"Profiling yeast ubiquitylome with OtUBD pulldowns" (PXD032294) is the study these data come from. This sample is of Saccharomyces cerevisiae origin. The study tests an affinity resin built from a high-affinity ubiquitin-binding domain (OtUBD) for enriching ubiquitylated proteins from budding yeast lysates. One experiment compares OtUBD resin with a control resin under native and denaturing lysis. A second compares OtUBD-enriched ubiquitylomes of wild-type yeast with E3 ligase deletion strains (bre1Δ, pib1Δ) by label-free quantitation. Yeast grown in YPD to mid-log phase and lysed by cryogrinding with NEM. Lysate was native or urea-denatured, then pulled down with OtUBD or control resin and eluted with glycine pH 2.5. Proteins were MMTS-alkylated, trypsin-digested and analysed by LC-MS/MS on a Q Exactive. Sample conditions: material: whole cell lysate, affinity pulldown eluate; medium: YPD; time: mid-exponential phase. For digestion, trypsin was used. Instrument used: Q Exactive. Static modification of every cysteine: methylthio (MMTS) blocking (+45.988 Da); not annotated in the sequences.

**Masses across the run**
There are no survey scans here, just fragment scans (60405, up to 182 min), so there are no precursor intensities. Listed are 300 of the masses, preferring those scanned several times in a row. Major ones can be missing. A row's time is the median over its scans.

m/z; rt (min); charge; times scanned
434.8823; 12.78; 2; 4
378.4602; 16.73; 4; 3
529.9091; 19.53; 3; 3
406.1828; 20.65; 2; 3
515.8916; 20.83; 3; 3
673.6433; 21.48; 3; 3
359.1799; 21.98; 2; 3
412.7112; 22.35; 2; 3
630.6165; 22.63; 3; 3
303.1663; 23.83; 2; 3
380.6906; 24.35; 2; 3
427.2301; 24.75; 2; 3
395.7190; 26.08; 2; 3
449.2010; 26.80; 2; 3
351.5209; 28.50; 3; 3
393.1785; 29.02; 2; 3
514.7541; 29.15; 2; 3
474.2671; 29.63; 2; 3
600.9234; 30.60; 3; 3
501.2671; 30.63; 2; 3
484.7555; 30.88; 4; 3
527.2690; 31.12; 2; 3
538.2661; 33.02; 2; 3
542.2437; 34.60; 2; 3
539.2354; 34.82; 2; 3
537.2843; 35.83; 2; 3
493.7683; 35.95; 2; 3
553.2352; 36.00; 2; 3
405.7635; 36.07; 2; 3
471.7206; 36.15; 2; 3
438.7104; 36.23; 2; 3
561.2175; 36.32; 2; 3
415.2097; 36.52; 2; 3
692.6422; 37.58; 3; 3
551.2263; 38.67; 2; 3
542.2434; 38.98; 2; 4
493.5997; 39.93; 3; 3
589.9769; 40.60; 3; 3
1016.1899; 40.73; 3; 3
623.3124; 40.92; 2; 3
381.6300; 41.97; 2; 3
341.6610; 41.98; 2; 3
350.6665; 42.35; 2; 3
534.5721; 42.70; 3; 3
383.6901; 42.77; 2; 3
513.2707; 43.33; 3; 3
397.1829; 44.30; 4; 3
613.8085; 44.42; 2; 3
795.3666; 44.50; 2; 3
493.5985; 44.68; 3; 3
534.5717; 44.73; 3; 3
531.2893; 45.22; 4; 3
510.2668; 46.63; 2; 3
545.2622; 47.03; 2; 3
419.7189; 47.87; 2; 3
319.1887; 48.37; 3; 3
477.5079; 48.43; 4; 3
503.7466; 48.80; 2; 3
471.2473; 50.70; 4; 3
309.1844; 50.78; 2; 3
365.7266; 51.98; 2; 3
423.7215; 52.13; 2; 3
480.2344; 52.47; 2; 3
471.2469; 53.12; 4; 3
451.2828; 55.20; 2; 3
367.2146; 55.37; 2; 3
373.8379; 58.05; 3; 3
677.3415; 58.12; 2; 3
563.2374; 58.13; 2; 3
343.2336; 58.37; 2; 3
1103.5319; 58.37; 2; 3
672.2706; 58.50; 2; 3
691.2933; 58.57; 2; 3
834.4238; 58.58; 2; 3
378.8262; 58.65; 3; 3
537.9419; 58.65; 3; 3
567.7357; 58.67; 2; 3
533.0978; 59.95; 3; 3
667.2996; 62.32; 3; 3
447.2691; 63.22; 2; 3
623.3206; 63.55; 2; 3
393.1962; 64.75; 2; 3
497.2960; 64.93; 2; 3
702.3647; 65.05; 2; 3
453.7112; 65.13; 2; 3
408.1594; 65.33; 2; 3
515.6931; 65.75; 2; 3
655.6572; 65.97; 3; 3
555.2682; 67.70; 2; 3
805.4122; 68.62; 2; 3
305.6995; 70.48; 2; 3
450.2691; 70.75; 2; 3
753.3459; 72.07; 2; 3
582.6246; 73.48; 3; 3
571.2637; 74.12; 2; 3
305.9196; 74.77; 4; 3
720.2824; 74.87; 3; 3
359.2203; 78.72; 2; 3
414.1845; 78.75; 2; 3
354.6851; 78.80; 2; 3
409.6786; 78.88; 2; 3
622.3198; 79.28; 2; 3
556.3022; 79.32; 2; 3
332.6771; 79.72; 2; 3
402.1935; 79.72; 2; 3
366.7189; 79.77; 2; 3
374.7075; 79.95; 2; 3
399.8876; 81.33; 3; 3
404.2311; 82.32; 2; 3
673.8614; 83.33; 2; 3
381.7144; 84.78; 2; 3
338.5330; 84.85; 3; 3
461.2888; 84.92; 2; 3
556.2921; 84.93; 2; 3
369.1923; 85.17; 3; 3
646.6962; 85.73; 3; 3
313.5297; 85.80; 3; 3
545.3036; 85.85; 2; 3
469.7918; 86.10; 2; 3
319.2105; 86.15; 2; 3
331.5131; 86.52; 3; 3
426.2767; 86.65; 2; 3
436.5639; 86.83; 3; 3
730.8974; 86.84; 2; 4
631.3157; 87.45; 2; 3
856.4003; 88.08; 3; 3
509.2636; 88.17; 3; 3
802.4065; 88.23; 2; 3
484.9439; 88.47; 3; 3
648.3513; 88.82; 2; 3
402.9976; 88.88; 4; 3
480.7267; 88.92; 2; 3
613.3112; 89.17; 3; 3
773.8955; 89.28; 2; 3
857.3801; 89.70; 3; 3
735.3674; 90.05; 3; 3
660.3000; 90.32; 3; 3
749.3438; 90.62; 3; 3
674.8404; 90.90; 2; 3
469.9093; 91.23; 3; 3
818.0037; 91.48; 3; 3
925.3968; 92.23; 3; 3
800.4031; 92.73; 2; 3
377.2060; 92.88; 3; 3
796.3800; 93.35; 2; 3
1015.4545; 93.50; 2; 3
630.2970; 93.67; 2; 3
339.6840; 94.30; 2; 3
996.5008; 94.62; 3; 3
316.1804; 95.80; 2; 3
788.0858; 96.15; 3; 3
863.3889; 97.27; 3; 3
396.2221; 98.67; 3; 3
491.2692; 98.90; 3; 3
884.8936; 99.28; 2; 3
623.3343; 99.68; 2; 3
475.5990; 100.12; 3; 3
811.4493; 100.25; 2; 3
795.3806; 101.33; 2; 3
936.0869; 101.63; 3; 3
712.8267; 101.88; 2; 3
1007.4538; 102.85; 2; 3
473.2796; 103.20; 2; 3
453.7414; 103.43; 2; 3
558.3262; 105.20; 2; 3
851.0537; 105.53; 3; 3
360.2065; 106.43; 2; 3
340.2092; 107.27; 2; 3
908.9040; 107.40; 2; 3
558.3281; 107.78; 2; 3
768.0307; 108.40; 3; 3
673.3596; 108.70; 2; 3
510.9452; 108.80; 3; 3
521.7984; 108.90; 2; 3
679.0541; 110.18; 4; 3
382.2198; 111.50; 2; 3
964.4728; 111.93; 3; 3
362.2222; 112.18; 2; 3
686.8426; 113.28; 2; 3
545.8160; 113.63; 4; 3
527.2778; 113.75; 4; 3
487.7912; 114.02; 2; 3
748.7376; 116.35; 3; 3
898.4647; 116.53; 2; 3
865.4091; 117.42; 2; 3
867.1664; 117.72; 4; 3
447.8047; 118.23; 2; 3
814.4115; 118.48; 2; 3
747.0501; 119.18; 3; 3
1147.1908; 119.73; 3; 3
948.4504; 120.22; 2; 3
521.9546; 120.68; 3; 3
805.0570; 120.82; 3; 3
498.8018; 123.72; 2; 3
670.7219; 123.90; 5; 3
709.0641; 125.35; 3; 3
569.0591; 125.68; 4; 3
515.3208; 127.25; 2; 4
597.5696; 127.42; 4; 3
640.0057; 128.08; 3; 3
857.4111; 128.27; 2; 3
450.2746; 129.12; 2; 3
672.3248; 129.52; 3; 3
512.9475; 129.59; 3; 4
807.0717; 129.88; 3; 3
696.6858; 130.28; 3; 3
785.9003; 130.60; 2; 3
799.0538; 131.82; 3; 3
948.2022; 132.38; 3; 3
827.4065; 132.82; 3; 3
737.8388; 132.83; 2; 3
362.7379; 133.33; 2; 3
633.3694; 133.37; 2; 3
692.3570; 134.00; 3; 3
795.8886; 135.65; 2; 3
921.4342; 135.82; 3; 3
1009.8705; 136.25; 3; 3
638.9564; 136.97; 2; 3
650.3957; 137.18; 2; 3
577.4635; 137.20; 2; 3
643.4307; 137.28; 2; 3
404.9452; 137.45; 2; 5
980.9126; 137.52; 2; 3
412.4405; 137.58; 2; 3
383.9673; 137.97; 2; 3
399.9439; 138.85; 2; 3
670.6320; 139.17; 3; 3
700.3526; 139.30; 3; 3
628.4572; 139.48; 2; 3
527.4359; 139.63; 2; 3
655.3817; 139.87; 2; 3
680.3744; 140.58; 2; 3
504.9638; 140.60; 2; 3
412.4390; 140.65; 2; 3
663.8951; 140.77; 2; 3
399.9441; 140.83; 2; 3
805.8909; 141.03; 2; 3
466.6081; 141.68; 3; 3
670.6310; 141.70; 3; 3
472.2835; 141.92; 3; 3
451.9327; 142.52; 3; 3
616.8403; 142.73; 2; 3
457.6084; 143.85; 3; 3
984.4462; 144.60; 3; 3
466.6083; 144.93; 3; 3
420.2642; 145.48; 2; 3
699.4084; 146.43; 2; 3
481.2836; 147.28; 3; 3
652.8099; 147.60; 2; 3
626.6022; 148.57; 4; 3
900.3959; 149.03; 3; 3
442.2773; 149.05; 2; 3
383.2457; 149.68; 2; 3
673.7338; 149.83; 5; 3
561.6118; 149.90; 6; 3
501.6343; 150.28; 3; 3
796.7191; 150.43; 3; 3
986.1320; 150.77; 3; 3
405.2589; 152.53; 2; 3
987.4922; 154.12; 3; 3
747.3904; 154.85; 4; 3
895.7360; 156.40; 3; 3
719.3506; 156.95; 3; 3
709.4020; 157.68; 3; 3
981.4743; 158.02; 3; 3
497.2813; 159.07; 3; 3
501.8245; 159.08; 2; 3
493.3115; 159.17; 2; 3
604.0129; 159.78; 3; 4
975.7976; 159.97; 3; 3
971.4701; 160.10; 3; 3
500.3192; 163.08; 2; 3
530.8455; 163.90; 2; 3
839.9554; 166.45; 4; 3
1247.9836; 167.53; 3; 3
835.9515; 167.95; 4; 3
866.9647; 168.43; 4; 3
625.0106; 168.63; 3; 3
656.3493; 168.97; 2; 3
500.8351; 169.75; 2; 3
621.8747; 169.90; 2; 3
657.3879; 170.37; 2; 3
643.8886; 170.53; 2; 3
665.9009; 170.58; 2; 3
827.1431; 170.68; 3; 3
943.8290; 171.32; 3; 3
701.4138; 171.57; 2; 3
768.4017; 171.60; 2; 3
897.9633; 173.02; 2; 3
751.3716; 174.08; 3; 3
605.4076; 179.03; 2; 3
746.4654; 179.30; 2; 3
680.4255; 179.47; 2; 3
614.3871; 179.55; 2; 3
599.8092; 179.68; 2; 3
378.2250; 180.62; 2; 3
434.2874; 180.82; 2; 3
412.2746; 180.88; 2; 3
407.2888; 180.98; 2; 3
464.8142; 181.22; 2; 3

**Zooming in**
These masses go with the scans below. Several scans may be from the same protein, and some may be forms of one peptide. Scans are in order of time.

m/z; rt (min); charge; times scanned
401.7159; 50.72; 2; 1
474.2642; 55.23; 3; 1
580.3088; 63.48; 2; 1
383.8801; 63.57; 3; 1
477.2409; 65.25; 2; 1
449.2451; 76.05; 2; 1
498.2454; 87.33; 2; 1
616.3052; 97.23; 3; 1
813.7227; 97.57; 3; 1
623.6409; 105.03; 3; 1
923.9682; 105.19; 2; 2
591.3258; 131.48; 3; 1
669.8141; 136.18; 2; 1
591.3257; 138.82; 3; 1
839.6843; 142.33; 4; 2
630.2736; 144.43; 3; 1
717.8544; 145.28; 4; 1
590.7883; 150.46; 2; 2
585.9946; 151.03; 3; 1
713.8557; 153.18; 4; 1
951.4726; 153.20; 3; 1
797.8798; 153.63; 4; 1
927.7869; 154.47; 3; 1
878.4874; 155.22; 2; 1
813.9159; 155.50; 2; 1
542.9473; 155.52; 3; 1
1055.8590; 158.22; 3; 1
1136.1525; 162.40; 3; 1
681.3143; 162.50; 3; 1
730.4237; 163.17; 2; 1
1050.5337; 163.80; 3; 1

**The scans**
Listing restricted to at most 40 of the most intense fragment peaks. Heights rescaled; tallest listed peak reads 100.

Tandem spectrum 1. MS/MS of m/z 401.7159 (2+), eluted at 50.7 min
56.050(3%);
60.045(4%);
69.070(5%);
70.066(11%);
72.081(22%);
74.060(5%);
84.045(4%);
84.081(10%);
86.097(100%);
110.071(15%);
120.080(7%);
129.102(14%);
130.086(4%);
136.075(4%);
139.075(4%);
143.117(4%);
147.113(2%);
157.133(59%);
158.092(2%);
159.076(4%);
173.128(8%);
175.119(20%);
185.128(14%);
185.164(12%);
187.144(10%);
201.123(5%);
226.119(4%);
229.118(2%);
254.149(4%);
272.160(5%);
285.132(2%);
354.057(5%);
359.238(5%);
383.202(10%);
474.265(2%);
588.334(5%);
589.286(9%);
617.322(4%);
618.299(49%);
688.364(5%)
Best match: AISMPQR
Conf.: uncertain
Identified fragments:
86.097,imm L/I
157.133,a2
618.299,y5
175.119,y1
185.128,b2
70.066,imm P
383.202,y3-NH3
173.128,internal-IS-CO
272.160,b3
201.123,internal-IS
254.149,b3-H2O
84.045,imm Q-NH3
60.045,imm S
226.119,internal-PQ
158.092,y1-NH3

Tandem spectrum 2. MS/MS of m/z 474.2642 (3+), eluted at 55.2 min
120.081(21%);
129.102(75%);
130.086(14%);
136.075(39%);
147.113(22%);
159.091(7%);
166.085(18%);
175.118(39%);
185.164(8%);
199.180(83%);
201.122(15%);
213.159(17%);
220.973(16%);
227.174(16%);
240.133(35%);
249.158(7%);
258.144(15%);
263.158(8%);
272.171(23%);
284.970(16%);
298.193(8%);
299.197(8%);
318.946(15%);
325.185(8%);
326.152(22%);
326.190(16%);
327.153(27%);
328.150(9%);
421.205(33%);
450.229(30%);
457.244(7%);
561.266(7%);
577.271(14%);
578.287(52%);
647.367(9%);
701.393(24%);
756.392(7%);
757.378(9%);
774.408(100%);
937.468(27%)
Best match: LIEKYPVQTSSR
Conf.: secure
Identified fragments:
774.408,y7
199.180,a2
578.287,y5
175.118,y1
136.075,imm Y
240.133,internal-EK-H2O
421.205,internal-EKY
450.229,y4
937.468,y8
227.174,b2
258.144,internal-EK
647.367,b5
757.378,y7-NH3
325.185,internal-PVQ
756.392,y7-H2O
561.266,y5-NH3

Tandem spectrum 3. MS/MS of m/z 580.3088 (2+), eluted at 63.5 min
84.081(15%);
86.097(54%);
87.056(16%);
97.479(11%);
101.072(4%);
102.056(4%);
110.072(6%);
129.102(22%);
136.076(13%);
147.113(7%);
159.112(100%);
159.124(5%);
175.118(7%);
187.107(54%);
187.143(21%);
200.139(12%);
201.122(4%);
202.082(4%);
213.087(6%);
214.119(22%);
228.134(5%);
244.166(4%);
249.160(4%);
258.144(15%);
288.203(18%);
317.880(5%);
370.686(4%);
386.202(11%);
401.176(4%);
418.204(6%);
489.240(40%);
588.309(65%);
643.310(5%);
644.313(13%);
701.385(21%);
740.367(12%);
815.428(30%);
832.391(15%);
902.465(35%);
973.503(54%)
Best match: SVASNLVANER
Conf.: secure
Identified fragments:
159.112,a2
588.309,y5
86.097,imm L/I
973.503,y9
187.107,b2
489.240,y4
902.465,y8
815.428,y7
701.385,y6
87.056,imm N
258.144,b3
200.139,internal-NL-CO
386.202,internal-ASNL
175.118,y1
418.204,y3
228.134,internal-NL
202.082,internal-SN
102.056,imm E
401.176,y3-NH3

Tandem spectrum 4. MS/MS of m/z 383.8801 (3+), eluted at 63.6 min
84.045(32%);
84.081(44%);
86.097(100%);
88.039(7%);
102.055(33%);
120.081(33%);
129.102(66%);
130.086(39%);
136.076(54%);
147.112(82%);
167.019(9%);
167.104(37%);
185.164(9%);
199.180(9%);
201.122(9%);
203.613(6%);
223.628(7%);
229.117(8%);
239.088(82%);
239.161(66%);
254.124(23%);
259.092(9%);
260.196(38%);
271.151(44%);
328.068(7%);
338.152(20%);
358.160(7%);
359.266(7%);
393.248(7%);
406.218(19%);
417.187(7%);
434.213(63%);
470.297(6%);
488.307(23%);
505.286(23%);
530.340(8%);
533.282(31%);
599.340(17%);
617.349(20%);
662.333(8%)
Best match: NRYVEEVIK
Conf.: secure
Identified fragments:
86.097,imm L/I
147.112,y1
129.102,y1-H2O
434.213,b3
136.076,imm Y
84.081,imm K-NH3
271.151,b2
130.086,y1-NH3
260.196,y2
102.055,imm E
84.045,imm E-H2O
533.282,b4
488.307,y4
254.124,b2-NH3
505.286,a4
617.349,y5
406.218,a3
599.340,y5-H2O
259.092,internal-EE
201.122,internal-VE-CO
229.117,internal-VE
359.266,y3
358.160,internal-VEE
417.187,b3-NH3
470.297,y4-H2O

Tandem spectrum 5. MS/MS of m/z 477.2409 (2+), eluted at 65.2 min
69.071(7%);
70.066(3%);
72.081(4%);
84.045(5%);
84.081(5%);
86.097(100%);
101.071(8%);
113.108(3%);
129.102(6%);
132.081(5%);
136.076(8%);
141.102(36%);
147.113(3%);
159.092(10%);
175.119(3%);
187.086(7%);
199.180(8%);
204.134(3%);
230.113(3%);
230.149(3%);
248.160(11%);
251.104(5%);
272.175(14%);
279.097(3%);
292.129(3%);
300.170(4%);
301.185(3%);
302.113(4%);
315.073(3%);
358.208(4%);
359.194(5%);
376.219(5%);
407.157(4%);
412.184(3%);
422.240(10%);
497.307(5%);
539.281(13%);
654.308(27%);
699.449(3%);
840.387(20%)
Best match: IWDYQTK
Conf.: secure
Identified fragments:
86.097,imm L/I
654.308,y5
840.387,y6
272.175,a2
539.281,y4
248.160,y2
159.092,imm W
101.071,imm Q
136.076,imm Y
129.102,y1-H2O
359.194,y3-NH3
84.081,imm K-NH3
84.045,imm Q-NH3
376.219,y3
251.104,internal-DY-CO
302.113,internal-WD
300.170,b2
358.208,y3-H2O
407.157,internal-DYQ
147.113,y1
292.129,internal-YQ
230.113,internal-QT
279.097,internal-DY
230.149,y2-H2O
412.184,y6-NH3^2

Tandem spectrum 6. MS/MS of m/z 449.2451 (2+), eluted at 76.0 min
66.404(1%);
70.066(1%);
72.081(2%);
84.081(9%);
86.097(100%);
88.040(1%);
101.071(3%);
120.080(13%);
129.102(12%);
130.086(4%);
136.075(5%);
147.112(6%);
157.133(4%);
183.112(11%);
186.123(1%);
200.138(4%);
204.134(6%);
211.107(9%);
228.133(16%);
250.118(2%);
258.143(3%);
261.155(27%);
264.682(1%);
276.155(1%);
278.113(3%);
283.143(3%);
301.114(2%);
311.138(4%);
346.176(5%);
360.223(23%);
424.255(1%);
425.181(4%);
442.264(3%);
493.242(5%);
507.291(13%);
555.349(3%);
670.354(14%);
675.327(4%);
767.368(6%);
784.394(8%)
Best match: LNYFVGGK
Conf.: secure
Identified fragments:
86.097,imm L/I
261.155,y3
360.223,y4
228.133,b2
670.354,y6
507.291,y5
120.080,imm F
129.102,y1-H2O
211.107,b2-NH3
84.081,imm K-NH3
784.394,y7
147.112,y1
767.368,y7-NH3
204.134,y2
136.075,imm Y
311.138,internal-YF
425.181,internal-NYF
130.086,y1-NH3
200.138,a2
283.143,internal-YF-CO
278.113,internal-NY
250.118,internal-NY-CO
72.081,imm V
186.123,y2-H2O

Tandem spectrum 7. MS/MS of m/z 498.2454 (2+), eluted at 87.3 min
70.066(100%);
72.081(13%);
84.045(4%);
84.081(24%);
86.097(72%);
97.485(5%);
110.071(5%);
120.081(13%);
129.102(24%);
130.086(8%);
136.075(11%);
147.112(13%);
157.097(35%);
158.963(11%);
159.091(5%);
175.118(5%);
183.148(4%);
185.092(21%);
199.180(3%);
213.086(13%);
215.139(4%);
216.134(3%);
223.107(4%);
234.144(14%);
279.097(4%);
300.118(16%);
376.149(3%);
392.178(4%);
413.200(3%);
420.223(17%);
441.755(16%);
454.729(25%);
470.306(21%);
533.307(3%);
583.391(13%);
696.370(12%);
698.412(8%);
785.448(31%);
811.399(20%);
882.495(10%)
Best match: SPDYLWSK
Conf.: secure
Identified fragments:
70.066,imm P
86.097,imm L/I
157.097,a2
454.729,y7^2
84.081,imm K-NH3
129.102,y1-H2O
185.092,b2
811.399,y6
420.223,y3
300.118,b3
234.144,y2
147.112,y1
213.086,internal-PD
696.370,y5
136.075,imm Y
130.086,y1-NH3
159.091,imm W
392.178,internal-DYL
279.097,internal-DY
376.149,internal-PDY
533.307,y4
216.134,y2-H2O
Looks chimeric with: IPSDLPVVR [z=2] - y1 175.118, b4 413.200, y4 470.306, y5 583.391, y7 785.448

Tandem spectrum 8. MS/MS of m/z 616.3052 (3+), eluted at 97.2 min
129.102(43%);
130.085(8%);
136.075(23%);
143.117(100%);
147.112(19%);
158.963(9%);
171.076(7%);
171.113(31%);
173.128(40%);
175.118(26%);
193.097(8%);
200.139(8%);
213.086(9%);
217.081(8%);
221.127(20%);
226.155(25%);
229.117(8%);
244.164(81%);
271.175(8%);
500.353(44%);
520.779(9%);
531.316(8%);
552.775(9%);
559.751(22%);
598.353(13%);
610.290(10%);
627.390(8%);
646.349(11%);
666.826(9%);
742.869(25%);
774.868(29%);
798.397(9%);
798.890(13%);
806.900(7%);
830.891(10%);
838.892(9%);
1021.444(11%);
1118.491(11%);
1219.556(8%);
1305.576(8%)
Best match: AVQSELDWM[Oxidation]ERELPK
Conf.: secure
Identified fragments:
143.117,a2
244.164,y2
129.102,y1-H2O
171.113,b2
774.868,y12^2
226.155,y2-H2O
742.869,y12-CH4SO^2
147.112,y1
610.290,y9^2
838.892,y13^2
666.826,y10^2
520.779,y8-CH4SO^2
552.775,y8^2
271.175,a3
130.085,y1-NH3
1219.556,y9
217.081,internal-SE
229.117,internal-LD
806.900,y13-CH4SO^2

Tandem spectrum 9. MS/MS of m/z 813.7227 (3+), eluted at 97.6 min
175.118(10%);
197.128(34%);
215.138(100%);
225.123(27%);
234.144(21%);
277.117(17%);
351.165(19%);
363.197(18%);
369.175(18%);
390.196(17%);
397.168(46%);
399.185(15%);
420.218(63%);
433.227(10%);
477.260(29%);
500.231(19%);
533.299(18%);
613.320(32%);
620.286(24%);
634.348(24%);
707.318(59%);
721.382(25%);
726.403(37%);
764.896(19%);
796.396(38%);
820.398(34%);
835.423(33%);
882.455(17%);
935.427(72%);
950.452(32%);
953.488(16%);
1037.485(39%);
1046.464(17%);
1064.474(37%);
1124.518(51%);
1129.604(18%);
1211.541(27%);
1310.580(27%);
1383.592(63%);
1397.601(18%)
Best match: TPTEALISSAASGESSDNSTLGSTR
Conf.: secure
Identified fragments:
420.218,y4
1124.518,y11
1037.485,y10
726.403,b7
835.423,y8
613.320,b6
950.452,y9
1310.580,y13
721.382,y7
634.348,y6
500.231,b5
1397.601,y14
363.197,y3
533.299,y5
882.455,b9-H2O
953.488,b10-H2O
399.185,internal-PTEA
175.118,y1

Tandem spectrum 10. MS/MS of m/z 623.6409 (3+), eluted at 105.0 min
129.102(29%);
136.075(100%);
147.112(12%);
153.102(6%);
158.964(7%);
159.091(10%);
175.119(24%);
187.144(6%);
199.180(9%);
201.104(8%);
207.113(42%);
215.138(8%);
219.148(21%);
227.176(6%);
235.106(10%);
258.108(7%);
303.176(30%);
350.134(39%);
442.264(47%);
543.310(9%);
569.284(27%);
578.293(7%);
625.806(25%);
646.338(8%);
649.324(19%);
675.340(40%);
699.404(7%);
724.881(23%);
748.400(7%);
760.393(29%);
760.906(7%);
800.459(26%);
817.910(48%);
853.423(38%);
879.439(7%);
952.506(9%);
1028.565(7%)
Best match: YADAVVGVAGEGLNVEQR plus a sodium ion in place of a proton (+21.982 Da), site not determined
Conf.: uncertain
Identified fragments:
136.075,imm Y
817.910,y16^2
207.113,a2
675.340,y13^2
350.134,b3
853.423,y17^2
303.176,y2
760.393,y15^2
569.284,y17^3
625.806,y12^2
175.119,y1
724.881,y14^2
235.106,b2
258.108,internal-EQ

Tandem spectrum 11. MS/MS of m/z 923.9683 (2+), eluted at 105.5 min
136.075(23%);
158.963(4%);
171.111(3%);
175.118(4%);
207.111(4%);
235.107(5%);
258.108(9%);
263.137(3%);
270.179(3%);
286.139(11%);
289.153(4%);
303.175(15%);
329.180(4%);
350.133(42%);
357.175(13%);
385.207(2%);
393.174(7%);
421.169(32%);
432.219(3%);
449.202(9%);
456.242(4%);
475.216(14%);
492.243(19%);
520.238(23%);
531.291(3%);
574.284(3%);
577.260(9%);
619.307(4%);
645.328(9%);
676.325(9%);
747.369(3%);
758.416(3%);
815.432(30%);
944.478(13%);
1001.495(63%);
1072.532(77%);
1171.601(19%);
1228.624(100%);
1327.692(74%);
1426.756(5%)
Best match: YADAVVGVAGEGLNVEQR
Conf.: secure
Identified fragments:
1228.624,y12
1072.532,y10
1327.692,y13
1001.495,y9
350.133,b3
421.169,b4
815.432,y7
136.075,imm Y
520.238,b5
1171.601,y11
492.243,y9-H2O^2
303.175,y2
357.175,internal-VEQ
944.478,y8
286.139,internal-DAV
676.325,b7
645.328,y5
258.108,internal-EQ
393.174,a4
235.107,b2
1426.756,y14
456.242,internal-LNVE
207.111,a2
619.307,b6
175.118,y1
171.111,internal-AV
531.291,y4
270.179,internal-AVV
432.219,y3
758.416,y6
385.207,internal-DAVV

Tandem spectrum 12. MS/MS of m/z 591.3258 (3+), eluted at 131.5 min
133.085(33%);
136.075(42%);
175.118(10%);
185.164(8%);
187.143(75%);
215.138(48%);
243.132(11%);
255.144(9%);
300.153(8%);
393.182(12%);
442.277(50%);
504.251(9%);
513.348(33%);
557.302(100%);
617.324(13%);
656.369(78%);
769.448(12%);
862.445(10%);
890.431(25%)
Best match: VTM[Oxidation]GVITGDILVDGIPR
Conf.: secure
Identified fragments:
557.302,y5
656.369,y6
187.143,internal-IT-CO
442.277,y4
215.138,internal-IT
890.431,b9
617.324,b6
769.448,y7
175.118,y1
255.144,y2-NH3
504.251,b5

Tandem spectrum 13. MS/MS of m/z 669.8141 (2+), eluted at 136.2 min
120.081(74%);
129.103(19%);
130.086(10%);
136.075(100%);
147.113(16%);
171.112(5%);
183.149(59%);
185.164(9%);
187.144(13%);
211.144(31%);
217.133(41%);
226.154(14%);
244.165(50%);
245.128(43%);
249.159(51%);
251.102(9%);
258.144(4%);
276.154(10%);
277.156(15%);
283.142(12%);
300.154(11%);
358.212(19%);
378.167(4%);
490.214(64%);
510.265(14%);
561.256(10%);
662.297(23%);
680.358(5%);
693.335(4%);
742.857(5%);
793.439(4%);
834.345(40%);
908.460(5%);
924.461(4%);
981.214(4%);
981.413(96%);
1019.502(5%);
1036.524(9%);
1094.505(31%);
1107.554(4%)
Best match: FPIFGDTAPCPK
Conf.: secure
Identified fragments:
981.413,y9
120.081,imm F
490.214,y4
183.149,internal-PI-CO
244.165,y2
245.128,b2
217.133,a2
834.345,y8
211.144,internal-PI
1094.505,y10
662.297,y6
358.212,b3
129.103,y1-H2O
147.113,y1
226.154,y2-H2O
561.256,y5
130.086,y1-NH3

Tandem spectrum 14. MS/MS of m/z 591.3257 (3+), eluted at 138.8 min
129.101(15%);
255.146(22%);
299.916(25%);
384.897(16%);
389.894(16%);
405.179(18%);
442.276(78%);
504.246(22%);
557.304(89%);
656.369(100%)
Same precursor as scan 12, but 7 min later. The peaks in common include that scan's b5, y4, y5 and y6.
Best match: VTM[Oxidation]GVITGDILVDGIPR
Conf.: probable
Identified fragments:
656.369,y6
557.304,y5
442.276,y4
504.246,b5
255.146,y2-NH3
405.179,b4

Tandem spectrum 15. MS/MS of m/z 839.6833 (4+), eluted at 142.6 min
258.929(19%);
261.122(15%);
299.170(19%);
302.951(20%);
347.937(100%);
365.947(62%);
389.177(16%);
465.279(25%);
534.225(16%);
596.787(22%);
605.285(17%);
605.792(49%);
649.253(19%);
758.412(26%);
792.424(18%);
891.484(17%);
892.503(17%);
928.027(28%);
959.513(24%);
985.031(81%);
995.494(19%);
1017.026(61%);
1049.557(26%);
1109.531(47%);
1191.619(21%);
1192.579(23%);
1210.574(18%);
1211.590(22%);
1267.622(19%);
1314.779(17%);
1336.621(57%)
Best match: unassigned

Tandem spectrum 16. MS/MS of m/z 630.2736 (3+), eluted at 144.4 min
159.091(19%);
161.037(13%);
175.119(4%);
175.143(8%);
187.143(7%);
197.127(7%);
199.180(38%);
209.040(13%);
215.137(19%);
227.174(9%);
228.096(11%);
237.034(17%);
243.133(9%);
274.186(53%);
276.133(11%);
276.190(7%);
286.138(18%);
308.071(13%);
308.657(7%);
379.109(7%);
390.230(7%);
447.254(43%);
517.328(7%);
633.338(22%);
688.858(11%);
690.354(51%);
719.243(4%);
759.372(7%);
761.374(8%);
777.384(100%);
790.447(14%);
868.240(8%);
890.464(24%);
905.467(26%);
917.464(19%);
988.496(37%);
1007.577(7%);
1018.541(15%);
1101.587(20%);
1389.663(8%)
Best match: unknown

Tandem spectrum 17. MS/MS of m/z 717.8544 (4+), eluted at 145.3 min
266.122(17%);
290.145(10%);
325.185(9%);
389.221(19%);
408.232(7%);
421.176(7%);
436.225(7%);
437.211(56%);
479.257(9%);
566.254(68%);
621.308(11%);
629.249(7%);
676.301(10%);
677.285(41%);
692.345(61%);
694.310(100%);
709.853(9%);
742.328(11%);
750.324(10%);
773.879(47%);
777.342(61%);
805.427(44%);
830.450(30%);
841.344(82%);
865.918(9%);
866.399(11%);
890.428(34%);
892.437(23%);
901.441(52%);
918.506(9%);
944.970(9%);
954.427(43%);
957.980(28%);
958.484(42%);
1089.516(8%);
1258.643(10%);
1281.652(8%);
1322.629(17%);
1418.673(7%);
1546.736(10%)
Best match: LANHGQAILCTIHQPSAILM[Oxidation]QEFDR
Conf.: secure
Identified fragments:
694.310,y5
841.344,y6
566.254,y4
692.345,b7
777.342,y6-CH4SO
437.211,y3
901.441,b17^2
773.879,b14^2
805.427,b8
954.427,y7
958.484,b18^2 13C
677.285,y5-NH3
890.428,y7-CH4SO
957.980,b18^2
892.437,b17-H2O^2
1322.629,y11
266.122,internal-HQ
621.308,b6
290.145,y2
1546.736,b14
676.301,y5-H2O
709.853,b13^2
865.918,b16^2
918.506,b9
1281.652,b12
436.225,b4
408.232,a4
421.176,y6^2

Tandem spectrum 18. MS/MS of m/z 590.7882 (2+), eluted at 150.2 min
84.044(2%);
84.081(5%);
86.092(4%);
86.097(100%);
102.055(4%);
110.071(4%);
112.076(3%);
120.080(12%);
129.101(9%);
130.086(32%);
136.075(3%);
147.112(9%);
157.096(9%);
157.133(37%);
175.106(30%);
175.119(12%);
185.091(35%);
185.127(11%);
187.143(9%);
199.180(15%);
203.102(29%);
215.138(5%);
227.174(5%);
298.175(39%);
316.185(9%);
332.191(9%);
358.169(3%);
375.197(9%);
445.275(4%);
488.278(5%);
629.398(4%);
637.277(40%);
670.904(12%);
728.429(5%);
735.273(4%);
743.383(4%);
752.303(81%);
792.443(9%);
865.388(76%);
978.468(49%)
Best match: TTLLDCLAER
Conf.: secure
Identified fragments:
86.097,imm L/I
752.303,y6
865.388,y7
978.468,y8
637.277,y5
298.175,b3-H2O
157.133,internal-LA-CO
185.091,b2-H2O
175.106,a2
203.102,b2
199.180,internal-LL-CO
175.119,y1
185.127,internal-LA
375.197,y3
316.185,b3
187.143,internal-TL-CO
215.138,internal-TL
488.278,y4
227.174,internal-LL
102.055,imm E
735.273,y6-NH3
358.169,y3-NH3
84.044,imm E-H2O

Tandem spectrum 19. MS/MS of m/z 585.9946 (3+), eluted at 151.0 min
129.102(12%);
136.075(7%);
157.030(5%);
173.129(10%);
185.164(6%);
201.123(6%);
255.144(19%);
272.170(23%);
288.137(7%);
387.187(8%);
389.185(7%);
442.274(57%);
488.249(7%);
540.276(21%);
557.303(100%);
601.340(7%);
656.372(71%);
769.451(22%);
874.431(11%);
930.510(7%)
Against scan 14, the neutral mass is about 15.99 Da lighter. Shared peaks include that scan's y4, y5 and y6. Moved by the same mass: scan 14's b4 to 389.185, b5 to 488.249.
Best match: VTMGVITGDILVDGIPR
Conf.: secure
Identified fragments:
557.303,y5
656.372,y6
442.274,y4
272.170,y2
769.451,y7
540.276,y5-NH3
255.144,y2-NH3
874.431,b9
173.129,a2
387.187,internal-ITGD
389.185,b4
488.249,b5
288.137,internal-MGV
601.340,b6
201.123,b2

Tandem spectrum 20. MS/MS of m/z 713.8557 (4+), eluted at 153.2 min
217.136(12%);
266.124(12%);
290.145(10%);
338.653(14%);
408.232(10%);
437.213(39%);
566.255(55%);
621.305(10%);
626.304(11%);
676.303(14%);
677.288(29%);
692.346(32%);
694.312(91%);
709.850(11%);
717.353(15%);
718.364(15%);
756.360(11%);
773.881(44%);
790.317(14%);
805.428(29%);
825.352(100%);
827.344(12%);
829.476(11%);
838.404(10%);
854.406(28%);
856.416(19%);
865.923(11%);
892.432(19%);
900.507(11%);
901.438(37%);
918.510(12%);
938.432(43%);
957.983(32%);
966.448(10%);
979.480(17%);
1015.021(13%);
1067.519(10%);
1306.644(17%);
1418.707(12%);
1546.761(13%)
Compared with scan 17, the neutral mass is about 15.99 Da lighter. The peaks in common include scan 17's b14^2, b16^2, b17^2, b18^2, y2, y3, y4 and y5. Moved by the same mass: scan 17's y6 to 825.352, y7 to 938.432, y11 to 1306.644.
Best match: LANHGQAILCTIHQPSAILMQEFDR
Conf.: secure
Identified fragments:
825.352,y6
694.312,y5
566.255,y4
773.881,b14^2
938.432,y7
437.213,y3
901.438,b17^2
957.983,b18^2
692.346,b7
677.288,y5-NH3
805.428,b8
892.432,b17-H2O^2
1306.644,y11
676.303,y5-H2O
338.653,y5-H2O^2
1546.761,b14
266.124,internal-HQ
918.510,b9
1418.707,b13
709.850,b13^2
900.507,b9-H2O
865.923,b16^2
290.145,y2
621.305,b6

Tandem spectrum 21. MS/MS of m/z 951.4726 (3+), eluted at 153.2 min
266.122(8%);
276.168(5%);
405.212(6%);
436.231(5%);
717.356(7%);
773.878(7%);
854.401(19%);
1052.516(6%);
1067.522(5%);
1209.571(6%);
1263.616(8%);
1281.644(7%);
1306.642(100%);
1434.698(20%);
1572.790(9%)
Relative to scan 17, the neutral mass is about 15.99 Da lighter. Shared peaks include scan 17's b4, b12 and b14^2. Moved by the same mass: that scan's y11 to 1306.642.
Best match: LANHGQAILCTIHQPSAILMQEFDR
Conf.: probable
Identified fragments:
1306.642,y11
1434.698,y12
266.122,internal-HQ
1263.616,b12-H2O
1281.644,b12
773.878,b14^2
1209.571,y10
436.231,b4
1067.522,b10

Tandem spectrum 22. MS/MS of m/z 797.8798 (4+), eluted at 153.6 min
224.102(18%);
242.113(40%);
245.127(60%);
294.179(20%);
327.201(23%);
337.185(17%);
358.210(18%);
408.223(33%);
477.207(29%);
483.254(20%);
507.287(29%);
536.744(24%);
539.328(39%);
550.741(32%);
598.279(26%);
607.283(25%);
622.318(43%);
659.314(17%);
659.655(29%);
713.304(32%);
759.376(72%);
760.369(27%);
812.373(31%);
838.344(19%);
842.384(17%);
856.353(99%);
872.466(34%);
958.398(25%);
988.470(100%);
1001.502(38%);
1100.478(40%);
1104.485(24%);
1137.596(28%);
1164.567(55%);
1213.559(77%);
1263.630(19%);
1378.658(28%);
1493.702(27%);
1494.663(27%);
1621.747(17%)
Best match: GPDSHSFQPFLPGSIQDDVYEIHDVNFK
Conf.: secure
Identified fragments:
988.470,y17^2
856.353,b8
1213.559,b11
759.376,y6
245.127,internal-PF
1164.567,y9
622.318,y5
242.113,a3
1100.478,b10
1001.502,y8
872.466,y7
408.223,y3
550.741,b10^2
477.207,b9^2
507.287,y4
659.655,y17^3 13C
1378.658,y11
598.279,b11-H2O^2
607.283,b11^2
294.179,y2
483.254,internal-PGSIQ
1263.630,y10
838.344,b8-H2O
358.210,internal-PFL
1621.747,y13
659.314,y17^3

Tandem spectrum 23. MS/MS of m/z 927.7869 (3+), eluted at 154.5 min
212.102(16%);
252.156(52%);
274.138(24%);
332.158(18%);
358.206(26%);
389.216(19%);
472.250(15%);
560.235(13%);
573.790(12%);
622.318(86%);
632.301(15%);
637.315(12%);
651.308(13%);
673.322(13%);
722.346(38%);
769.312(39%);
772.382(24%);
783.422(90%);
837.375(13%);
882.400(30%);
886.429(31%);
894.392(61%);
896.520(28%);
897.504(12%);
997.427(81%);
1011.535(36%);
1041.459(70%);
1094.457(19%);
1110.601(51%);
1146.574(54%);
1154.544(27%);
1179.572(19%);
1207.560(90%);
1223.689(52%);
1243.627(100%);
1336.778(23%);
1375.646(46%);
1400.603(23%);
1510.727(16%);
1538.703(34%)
Best match: [Gln->pyro-Glu]-QDLYEHIDPLPAYPPSYDLVNPNK
Conf.: probable
Identified fragments:
1243.627,y11
1207.560,b10
622.318,y11^2
997.427,b8
1146.574,y10
1375.646,b12
769.312,b6
1538.703,b13
882.400,b7
358.206,y3
332.158,internal-PAY
212.102,internal-NP
472.250,y4
560.235,internal-PPSYD
573.790,y10^2

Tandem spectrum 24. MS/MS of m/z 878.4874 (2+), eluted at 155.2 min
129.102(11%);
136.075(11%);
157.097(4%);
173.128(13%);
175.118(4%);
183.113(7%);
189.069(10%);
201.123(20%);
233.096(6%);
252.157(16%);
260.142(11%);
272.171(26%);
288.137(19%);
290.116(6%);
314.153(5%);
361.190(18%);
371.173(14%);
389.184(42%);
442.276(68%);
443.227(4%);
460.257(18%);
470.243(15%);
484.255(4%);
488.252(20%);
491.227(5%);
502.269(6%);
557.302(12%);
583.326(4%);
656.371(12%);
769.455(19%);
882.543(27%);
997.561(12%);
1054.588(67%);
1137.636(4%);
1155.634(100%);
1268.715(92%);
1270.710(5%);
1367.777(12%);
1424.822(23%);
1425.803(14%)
The same neutral mass as scan 19, at another charge, but 4 min later. Shared peaks include that scan's b2, b4, b5, y2, y4, y5, y6 and y7.
Best match: VTMGVITGDILVDGIPR
Conf.: secure
Identified fragments:
1155.634,y11
1268.715,y12
442.276,y4
1054.588,y10
389.184,b4
882.543,y8
272.171,y2
1424.822,y14
488.252,b5
201.123,b2
769.455,y7
288.137,internal-MGV
361.190,a4
460.257,a5
470.243,b5-H2O
371.173,b4-H2O
173.128,a2
656.371,y6
557.302,y5
997.561,y9
1367.777,y13
129.102,internal-GV-CO
189.069,internal-MG
183.113,b2-H2O
290.116,internal-TMG
233.096,internal-TM
314.153,b3-H2O
175.118,y1
583.326,b6-H2O
157.097,internal-GV

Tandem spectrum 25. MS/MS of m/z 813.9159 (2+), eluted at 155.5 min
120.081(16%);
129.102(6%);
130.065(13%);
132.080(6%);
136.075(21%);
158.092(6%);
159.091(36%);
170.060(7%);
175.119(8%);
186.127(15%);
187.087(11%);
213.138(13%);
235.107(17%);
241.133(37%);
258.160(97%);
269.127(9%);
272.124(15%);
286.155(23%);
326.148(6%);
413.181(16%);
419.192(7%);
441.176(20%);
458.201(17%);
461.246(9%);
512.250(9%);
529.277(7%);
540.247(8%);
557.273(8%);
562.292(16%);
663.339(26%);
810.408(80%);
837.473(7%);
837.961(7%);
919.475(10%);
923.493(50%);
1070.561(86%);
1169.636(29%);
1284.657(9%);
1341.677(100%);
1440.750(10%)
Best match: WVGDVFIFTTATNR
Conf.: secure
Identified fragments:
1341.677,y12
258.160,a2
1070.561,y9
810.408,y7
923.493,y8
159.091,imm W
1169.636,y10
663.339,y6
286.155,b2
458.201,b4
562.292,y5
120.081,imm F
272.124,internal-VGD
1440.750,y13
1284.657,y11
461.246,y4
175.119,y1
557.273,b5
419.192,internal-GDVF
529.277,a5
158.092,y1-NH3

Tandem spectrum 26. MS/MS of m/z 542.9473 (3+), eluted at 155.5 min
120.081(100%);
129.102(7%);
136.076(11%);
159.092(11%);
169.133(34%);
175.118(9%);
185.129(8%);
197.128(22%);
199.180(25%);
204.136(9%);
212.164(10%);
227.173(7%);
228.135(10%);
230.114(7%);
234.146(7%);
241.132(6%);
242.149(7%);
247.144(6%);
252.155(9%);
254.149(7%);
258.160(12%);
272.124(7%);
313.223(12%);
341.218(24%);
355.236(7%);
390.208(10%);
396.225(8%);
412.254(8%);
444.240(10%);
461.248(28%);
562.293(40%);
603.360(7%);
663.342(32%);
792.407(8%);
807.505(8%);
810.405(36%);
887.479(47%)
The same neutral mass as scan 25, at another charge and at about the same time. The peaks in common include that scan's y1, y4, y5, y6 and y7.
Best match: WVGDVFIFTTATNR
Conf.: probable
Identified fragments:
120.081,imm F
562.293,y5
810.405,y7
663.342,y6
461.248,y4
258.160,a2
159.092,imm W
390.208,y3
175.118,y1
792.407,y7-H2O
272.124,internal-VGD
247.144,internal-VF

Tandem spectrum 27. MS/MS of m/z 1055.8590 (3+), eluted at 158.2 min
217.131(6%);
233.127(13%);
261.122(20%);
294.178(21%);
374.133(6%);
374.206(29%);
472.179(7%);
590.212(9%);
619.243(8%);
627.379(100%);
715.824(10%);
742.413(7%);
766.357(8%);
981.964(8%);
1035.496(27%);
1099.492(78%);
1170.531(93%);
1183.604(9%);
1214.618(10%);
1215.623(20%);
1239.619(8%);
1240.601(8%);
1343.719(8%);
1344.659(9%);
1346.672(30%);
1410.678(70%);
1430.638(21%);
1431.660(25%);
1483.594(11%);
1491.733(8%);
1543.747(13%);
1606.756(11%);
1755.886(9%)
Best match: ADAYLQEHEIPYLVLPTIPEM[Oxidation]TDLYSK
Conf.: uncertain
Identified fragments:
1170.531,b10
1099.492,y9
1410.678,y12
1346.672,y12-CH4SO
374.206,internal-IPY
1035.496,y9-CH4SO
1430.638,b12
261.122,internal-PY
233.127,internal-PY-CO
1543.747,b13
715.824,b12^2
1755.886,b15
590.212,internal-PEM[Oxidation]TD
374.133,internal-PEM[Oxidation]

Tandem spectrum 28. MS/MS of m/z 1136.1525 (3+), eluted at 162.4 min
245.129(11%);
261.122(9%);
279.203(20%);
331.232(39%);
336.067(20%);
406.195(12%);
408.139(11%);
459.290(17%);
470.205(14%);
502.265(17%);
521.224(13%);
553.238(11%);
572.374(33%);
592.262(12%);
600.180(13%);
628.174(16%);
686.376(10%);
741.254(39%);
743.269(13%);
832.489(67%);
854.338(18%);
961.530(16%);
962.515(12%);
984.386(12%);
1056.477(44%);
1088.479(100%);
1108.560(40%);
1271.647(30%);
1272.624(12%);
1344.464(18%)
Best match: CADYELLEFTPPSGMTCGQYM[Oxidation]EPYLQLAK
Conf.: probable
Identified fragments:
1088.479,y19^2
832.489,y7
1056.477,y19-CH4SO^2
1108.560,y9
331.232,y3
741.254,b6
572.374,y5
336.067,b3
854.338,b7
459.290,y4
502.265,internal-PYLQ
961.530,y8
628.174,b5
470.205,internal-PPSGM
600.180,a5
521.224,internal-DYEL
406.195,internal-YEL
408.139,internal-DYE
261.122,internal-PY

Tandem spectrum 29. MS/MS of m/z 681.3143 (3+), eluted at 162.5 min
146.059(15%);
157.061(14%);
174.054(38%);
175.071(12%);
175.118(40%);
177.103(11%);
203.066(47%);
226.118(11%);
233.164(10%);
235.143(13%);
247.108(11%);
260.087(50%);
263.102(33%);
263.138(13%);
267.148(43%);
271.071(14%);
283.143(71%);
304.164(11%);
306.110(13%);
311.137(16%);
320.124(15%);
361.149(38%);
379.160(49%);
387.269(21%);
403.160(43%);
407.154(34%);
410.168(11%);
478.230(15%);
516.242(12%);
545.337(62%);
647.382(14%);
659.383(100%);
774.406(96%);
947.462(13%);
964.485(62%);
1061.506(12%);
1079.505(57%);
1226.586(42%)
Best match: SDGFVYFFDW[Trp->Kynurenin]DNGTLVR
Conf.: probable
Identified fragments:
659.383,y6
774.406,y7
283.143,internal-YF-CO
545.337,y5
964.485,y8
1079.505,y9
260.087,b3
379.160,a4
203.066,b2
1226.586,y10
175.118,y1
407.154,b4
263.102,internal-FD
387.269,y3
311.137,internal-YF
320.124,internal-DGF
263.138,internal-VY
235.143,internal-VY-CO
947.462,y8-NH3
1061.506,y9-H2O
175.071,a2
410.168,internal-FFD
304.164,internal-GFV

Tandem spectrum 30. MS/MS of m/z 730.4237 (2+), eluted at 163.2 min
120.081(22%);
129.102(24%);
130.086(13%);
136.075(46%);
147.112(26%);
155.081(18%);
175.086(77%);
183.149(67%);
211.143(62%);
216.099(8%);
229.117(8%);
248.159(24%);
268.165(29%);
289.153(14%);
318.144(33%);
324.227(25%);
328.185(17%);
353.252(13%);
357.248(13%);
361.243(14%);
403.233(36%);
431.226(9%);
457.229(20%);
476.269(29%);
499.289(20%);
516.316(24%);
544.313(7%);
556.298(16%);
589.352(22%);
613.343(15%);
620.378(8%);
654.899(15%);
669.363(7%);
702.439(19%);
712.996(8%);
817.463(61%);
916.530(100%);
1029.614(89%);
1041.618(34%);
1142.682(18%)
Best match: YGPLLVDIIDITK
Conf.: secure
Identified fragments:
916.530,y8
1029.614,y9
183.149,internal-PL-CO
211.143,internal-PL
817.463,y7
136.075,imm Y
403.233,a4
318.144,b3
268.165,internal-GPL
476.269,y4
147.112,y1
324.227,internal-PLL
516.316,a5
129.102,y1-H2O
248.159,y2
589.352,y5
457.229,internal-DIID
702.439,y6
155.081,internal-GP
328.185,internal-LVD
361.243,y3
130.086,y1-NH3
431.226,b4
620.378,y11^2
229.117,internal-DI
544.313,b5

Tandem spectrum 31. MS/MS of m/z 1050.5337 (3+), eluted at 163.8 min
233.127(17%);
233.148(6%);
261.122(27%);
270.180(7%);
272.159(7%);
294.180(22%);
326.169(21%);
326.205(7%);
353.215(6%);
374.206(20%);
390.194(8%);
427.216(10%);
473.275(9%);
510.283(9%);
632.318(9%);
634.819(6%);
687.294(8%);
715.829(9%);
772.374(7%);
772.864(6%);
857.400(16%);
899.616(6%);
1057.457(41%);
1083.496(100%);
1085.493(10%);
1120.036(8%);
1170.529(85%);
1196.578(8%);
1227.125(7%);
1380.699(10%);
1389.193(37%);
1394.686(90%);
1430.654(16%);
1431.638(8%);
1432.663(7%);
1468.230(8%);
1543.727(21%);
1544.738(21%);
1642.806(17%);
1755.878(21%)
Best match: ADAYLQEHEIPYLVLPTIPEMTDLYSK
Conf.: probable
Identified fragments:
1083.496,y9
1394.686,y12
1170.529,b10
1057.457,b9
261.122,internal-PY
1544.738,b13 13C
1755.878,b15
1543.727,b13
374.206,internal-IPY
233.127,internal-PY-CO
1642.806,b14
1430.654,b12
857.400,y7
715.829,b12^2
473.275,internal-PYLV
510.283,y4
687.294,internal-PEMTDL
1196.578,y10
772.374,b13^2

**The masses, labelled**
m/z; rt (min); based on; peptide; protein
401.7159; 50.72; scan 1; AISMPQR (uncertain); YHR131C, if the peptide is right
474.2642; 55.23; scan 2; LIEKYPVQTSSR; ERV2
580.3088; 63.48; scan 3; SVASNLVANER; YHR131C
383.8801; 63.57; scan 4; NRYVEEVIK; PDR5 (or a close relative)
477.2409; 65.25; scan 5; IWDYQTK; SEC27
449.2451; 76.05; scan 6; LNYFVGGK; SEC27
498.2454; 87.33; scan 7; SPDYLWSK; PDR5 (or a close relative)
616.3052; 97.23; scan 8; AVQSELDWM[Oxidation]ERELPK; PDR5
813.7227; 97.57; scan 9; TPTEALISSAASGESSDNSTLGSTR; YHR131C
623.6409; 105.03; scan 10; YADAVVGVAGEGLNVEQR with a sodium ion in place of a proton (+21.982 Da) (unlocalised) (only a guess); PDR5, if the peptide is right
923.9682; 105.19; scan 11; YADAVVGVAGEGLNVEQR; PDR5
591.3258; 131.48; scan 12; VTM[Oxidation]GVITGDILVDGIPR; PDR5 (or a close relative)
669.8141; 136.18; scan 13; FPIFGDTAPCPK; YHR131C
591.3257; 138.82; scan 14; VTM[Oxidation]GVITGDILVDGIPR; PDR5 (or a close relative)
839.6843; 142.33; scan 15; not assigned; -
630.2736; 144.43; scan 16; not assigned; -
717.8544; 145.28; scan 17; LANHGQAILCTIHQPSAILM[Oxidation]QEFDR; PDR5
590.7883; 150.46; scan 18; TTLLDCLAER; PDR5 (or a close relative)
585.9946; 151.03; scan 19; VTMGVITGDILVDGIPR; PDR5 (or a close relative)
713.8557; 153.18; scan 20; LANHGQAILCTIHQPSAILMQEFDR; PDR5
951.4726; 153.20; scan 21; LANHGQAILCTIHQPSAILMQEFDR; PDR5
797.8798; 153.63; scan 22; GPDSHSFQPFLPGSIQDDVYEIHDVNFK; YPR089W
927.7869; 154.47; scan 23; [Gln->pyro-Glu]-QDLYEHIDPLPAYPPSYDLVNPNK; YHR131C
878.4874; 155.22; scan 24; VTMGVITGDILVDGIPR; PDR5 (or a close relative)
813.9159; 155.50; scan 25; WVGDVFIFTTATNR; SEC27
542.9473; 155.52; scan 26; WVGDVFIFTTATNR; SEC27
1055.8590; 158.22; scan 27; ADAYLQEHEIPYLVLPTIPEM[Oxidation]TDLYSK (uncertain); YPR089W, if the peptide is right
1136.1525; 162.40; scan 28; CADYELLEFTPPSGMTCGQYM[Oxidation]EPYLQLAK; PDR5
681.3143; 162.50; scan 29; SDGFVYFFDW[Trp->Kynurenin]DNGTLVR; SEC27
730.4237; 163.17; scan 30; YGPLLVDIIDITK; PGM2
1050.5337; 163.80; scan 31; ADAYLQEHEIPYLVLPTIPEMTDLYSK; YPR089W

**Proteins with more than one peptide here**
- Scans 3, 9, 13 and 23: 4 peptides of PH domain-containing protein YHR131C (YHR131C, P38835). These scans cover residues 81-104, 108-119, 398-422 and 571-581 of its 850 residues. Scan 1 may belong here too.
- Scans 4, 7, 8, 11, 12, 14, 17, 18, 19, 20, 21, 24 and 28: 8 peptides of Pleiotropic ABC efflux transporter of multiple drugs (PDR5, P33302). These scans cover residues 912-938, 983-991, 998-1015, 1056-1080, 1153-1167, 1202-1209 and 1411-1439 of its 1511 residues. 4 of the peptides could also come from a close relative. Scan 10 may belong here too.
- Scans 5, 6, 25, 26 and 29: 4 peptides of Coatomer subunit beta' (SEC27, P41811). These scans cover residues 212-218, 449-465 and 541-562 of its 889 residues.
- Scans 22 and 31: 2 peptides of Dilute domain-containing protein YPR089W (YPR089W, O13585). These scans cover residues 751-805 of its 888 residues. Scan 27 may belong here too.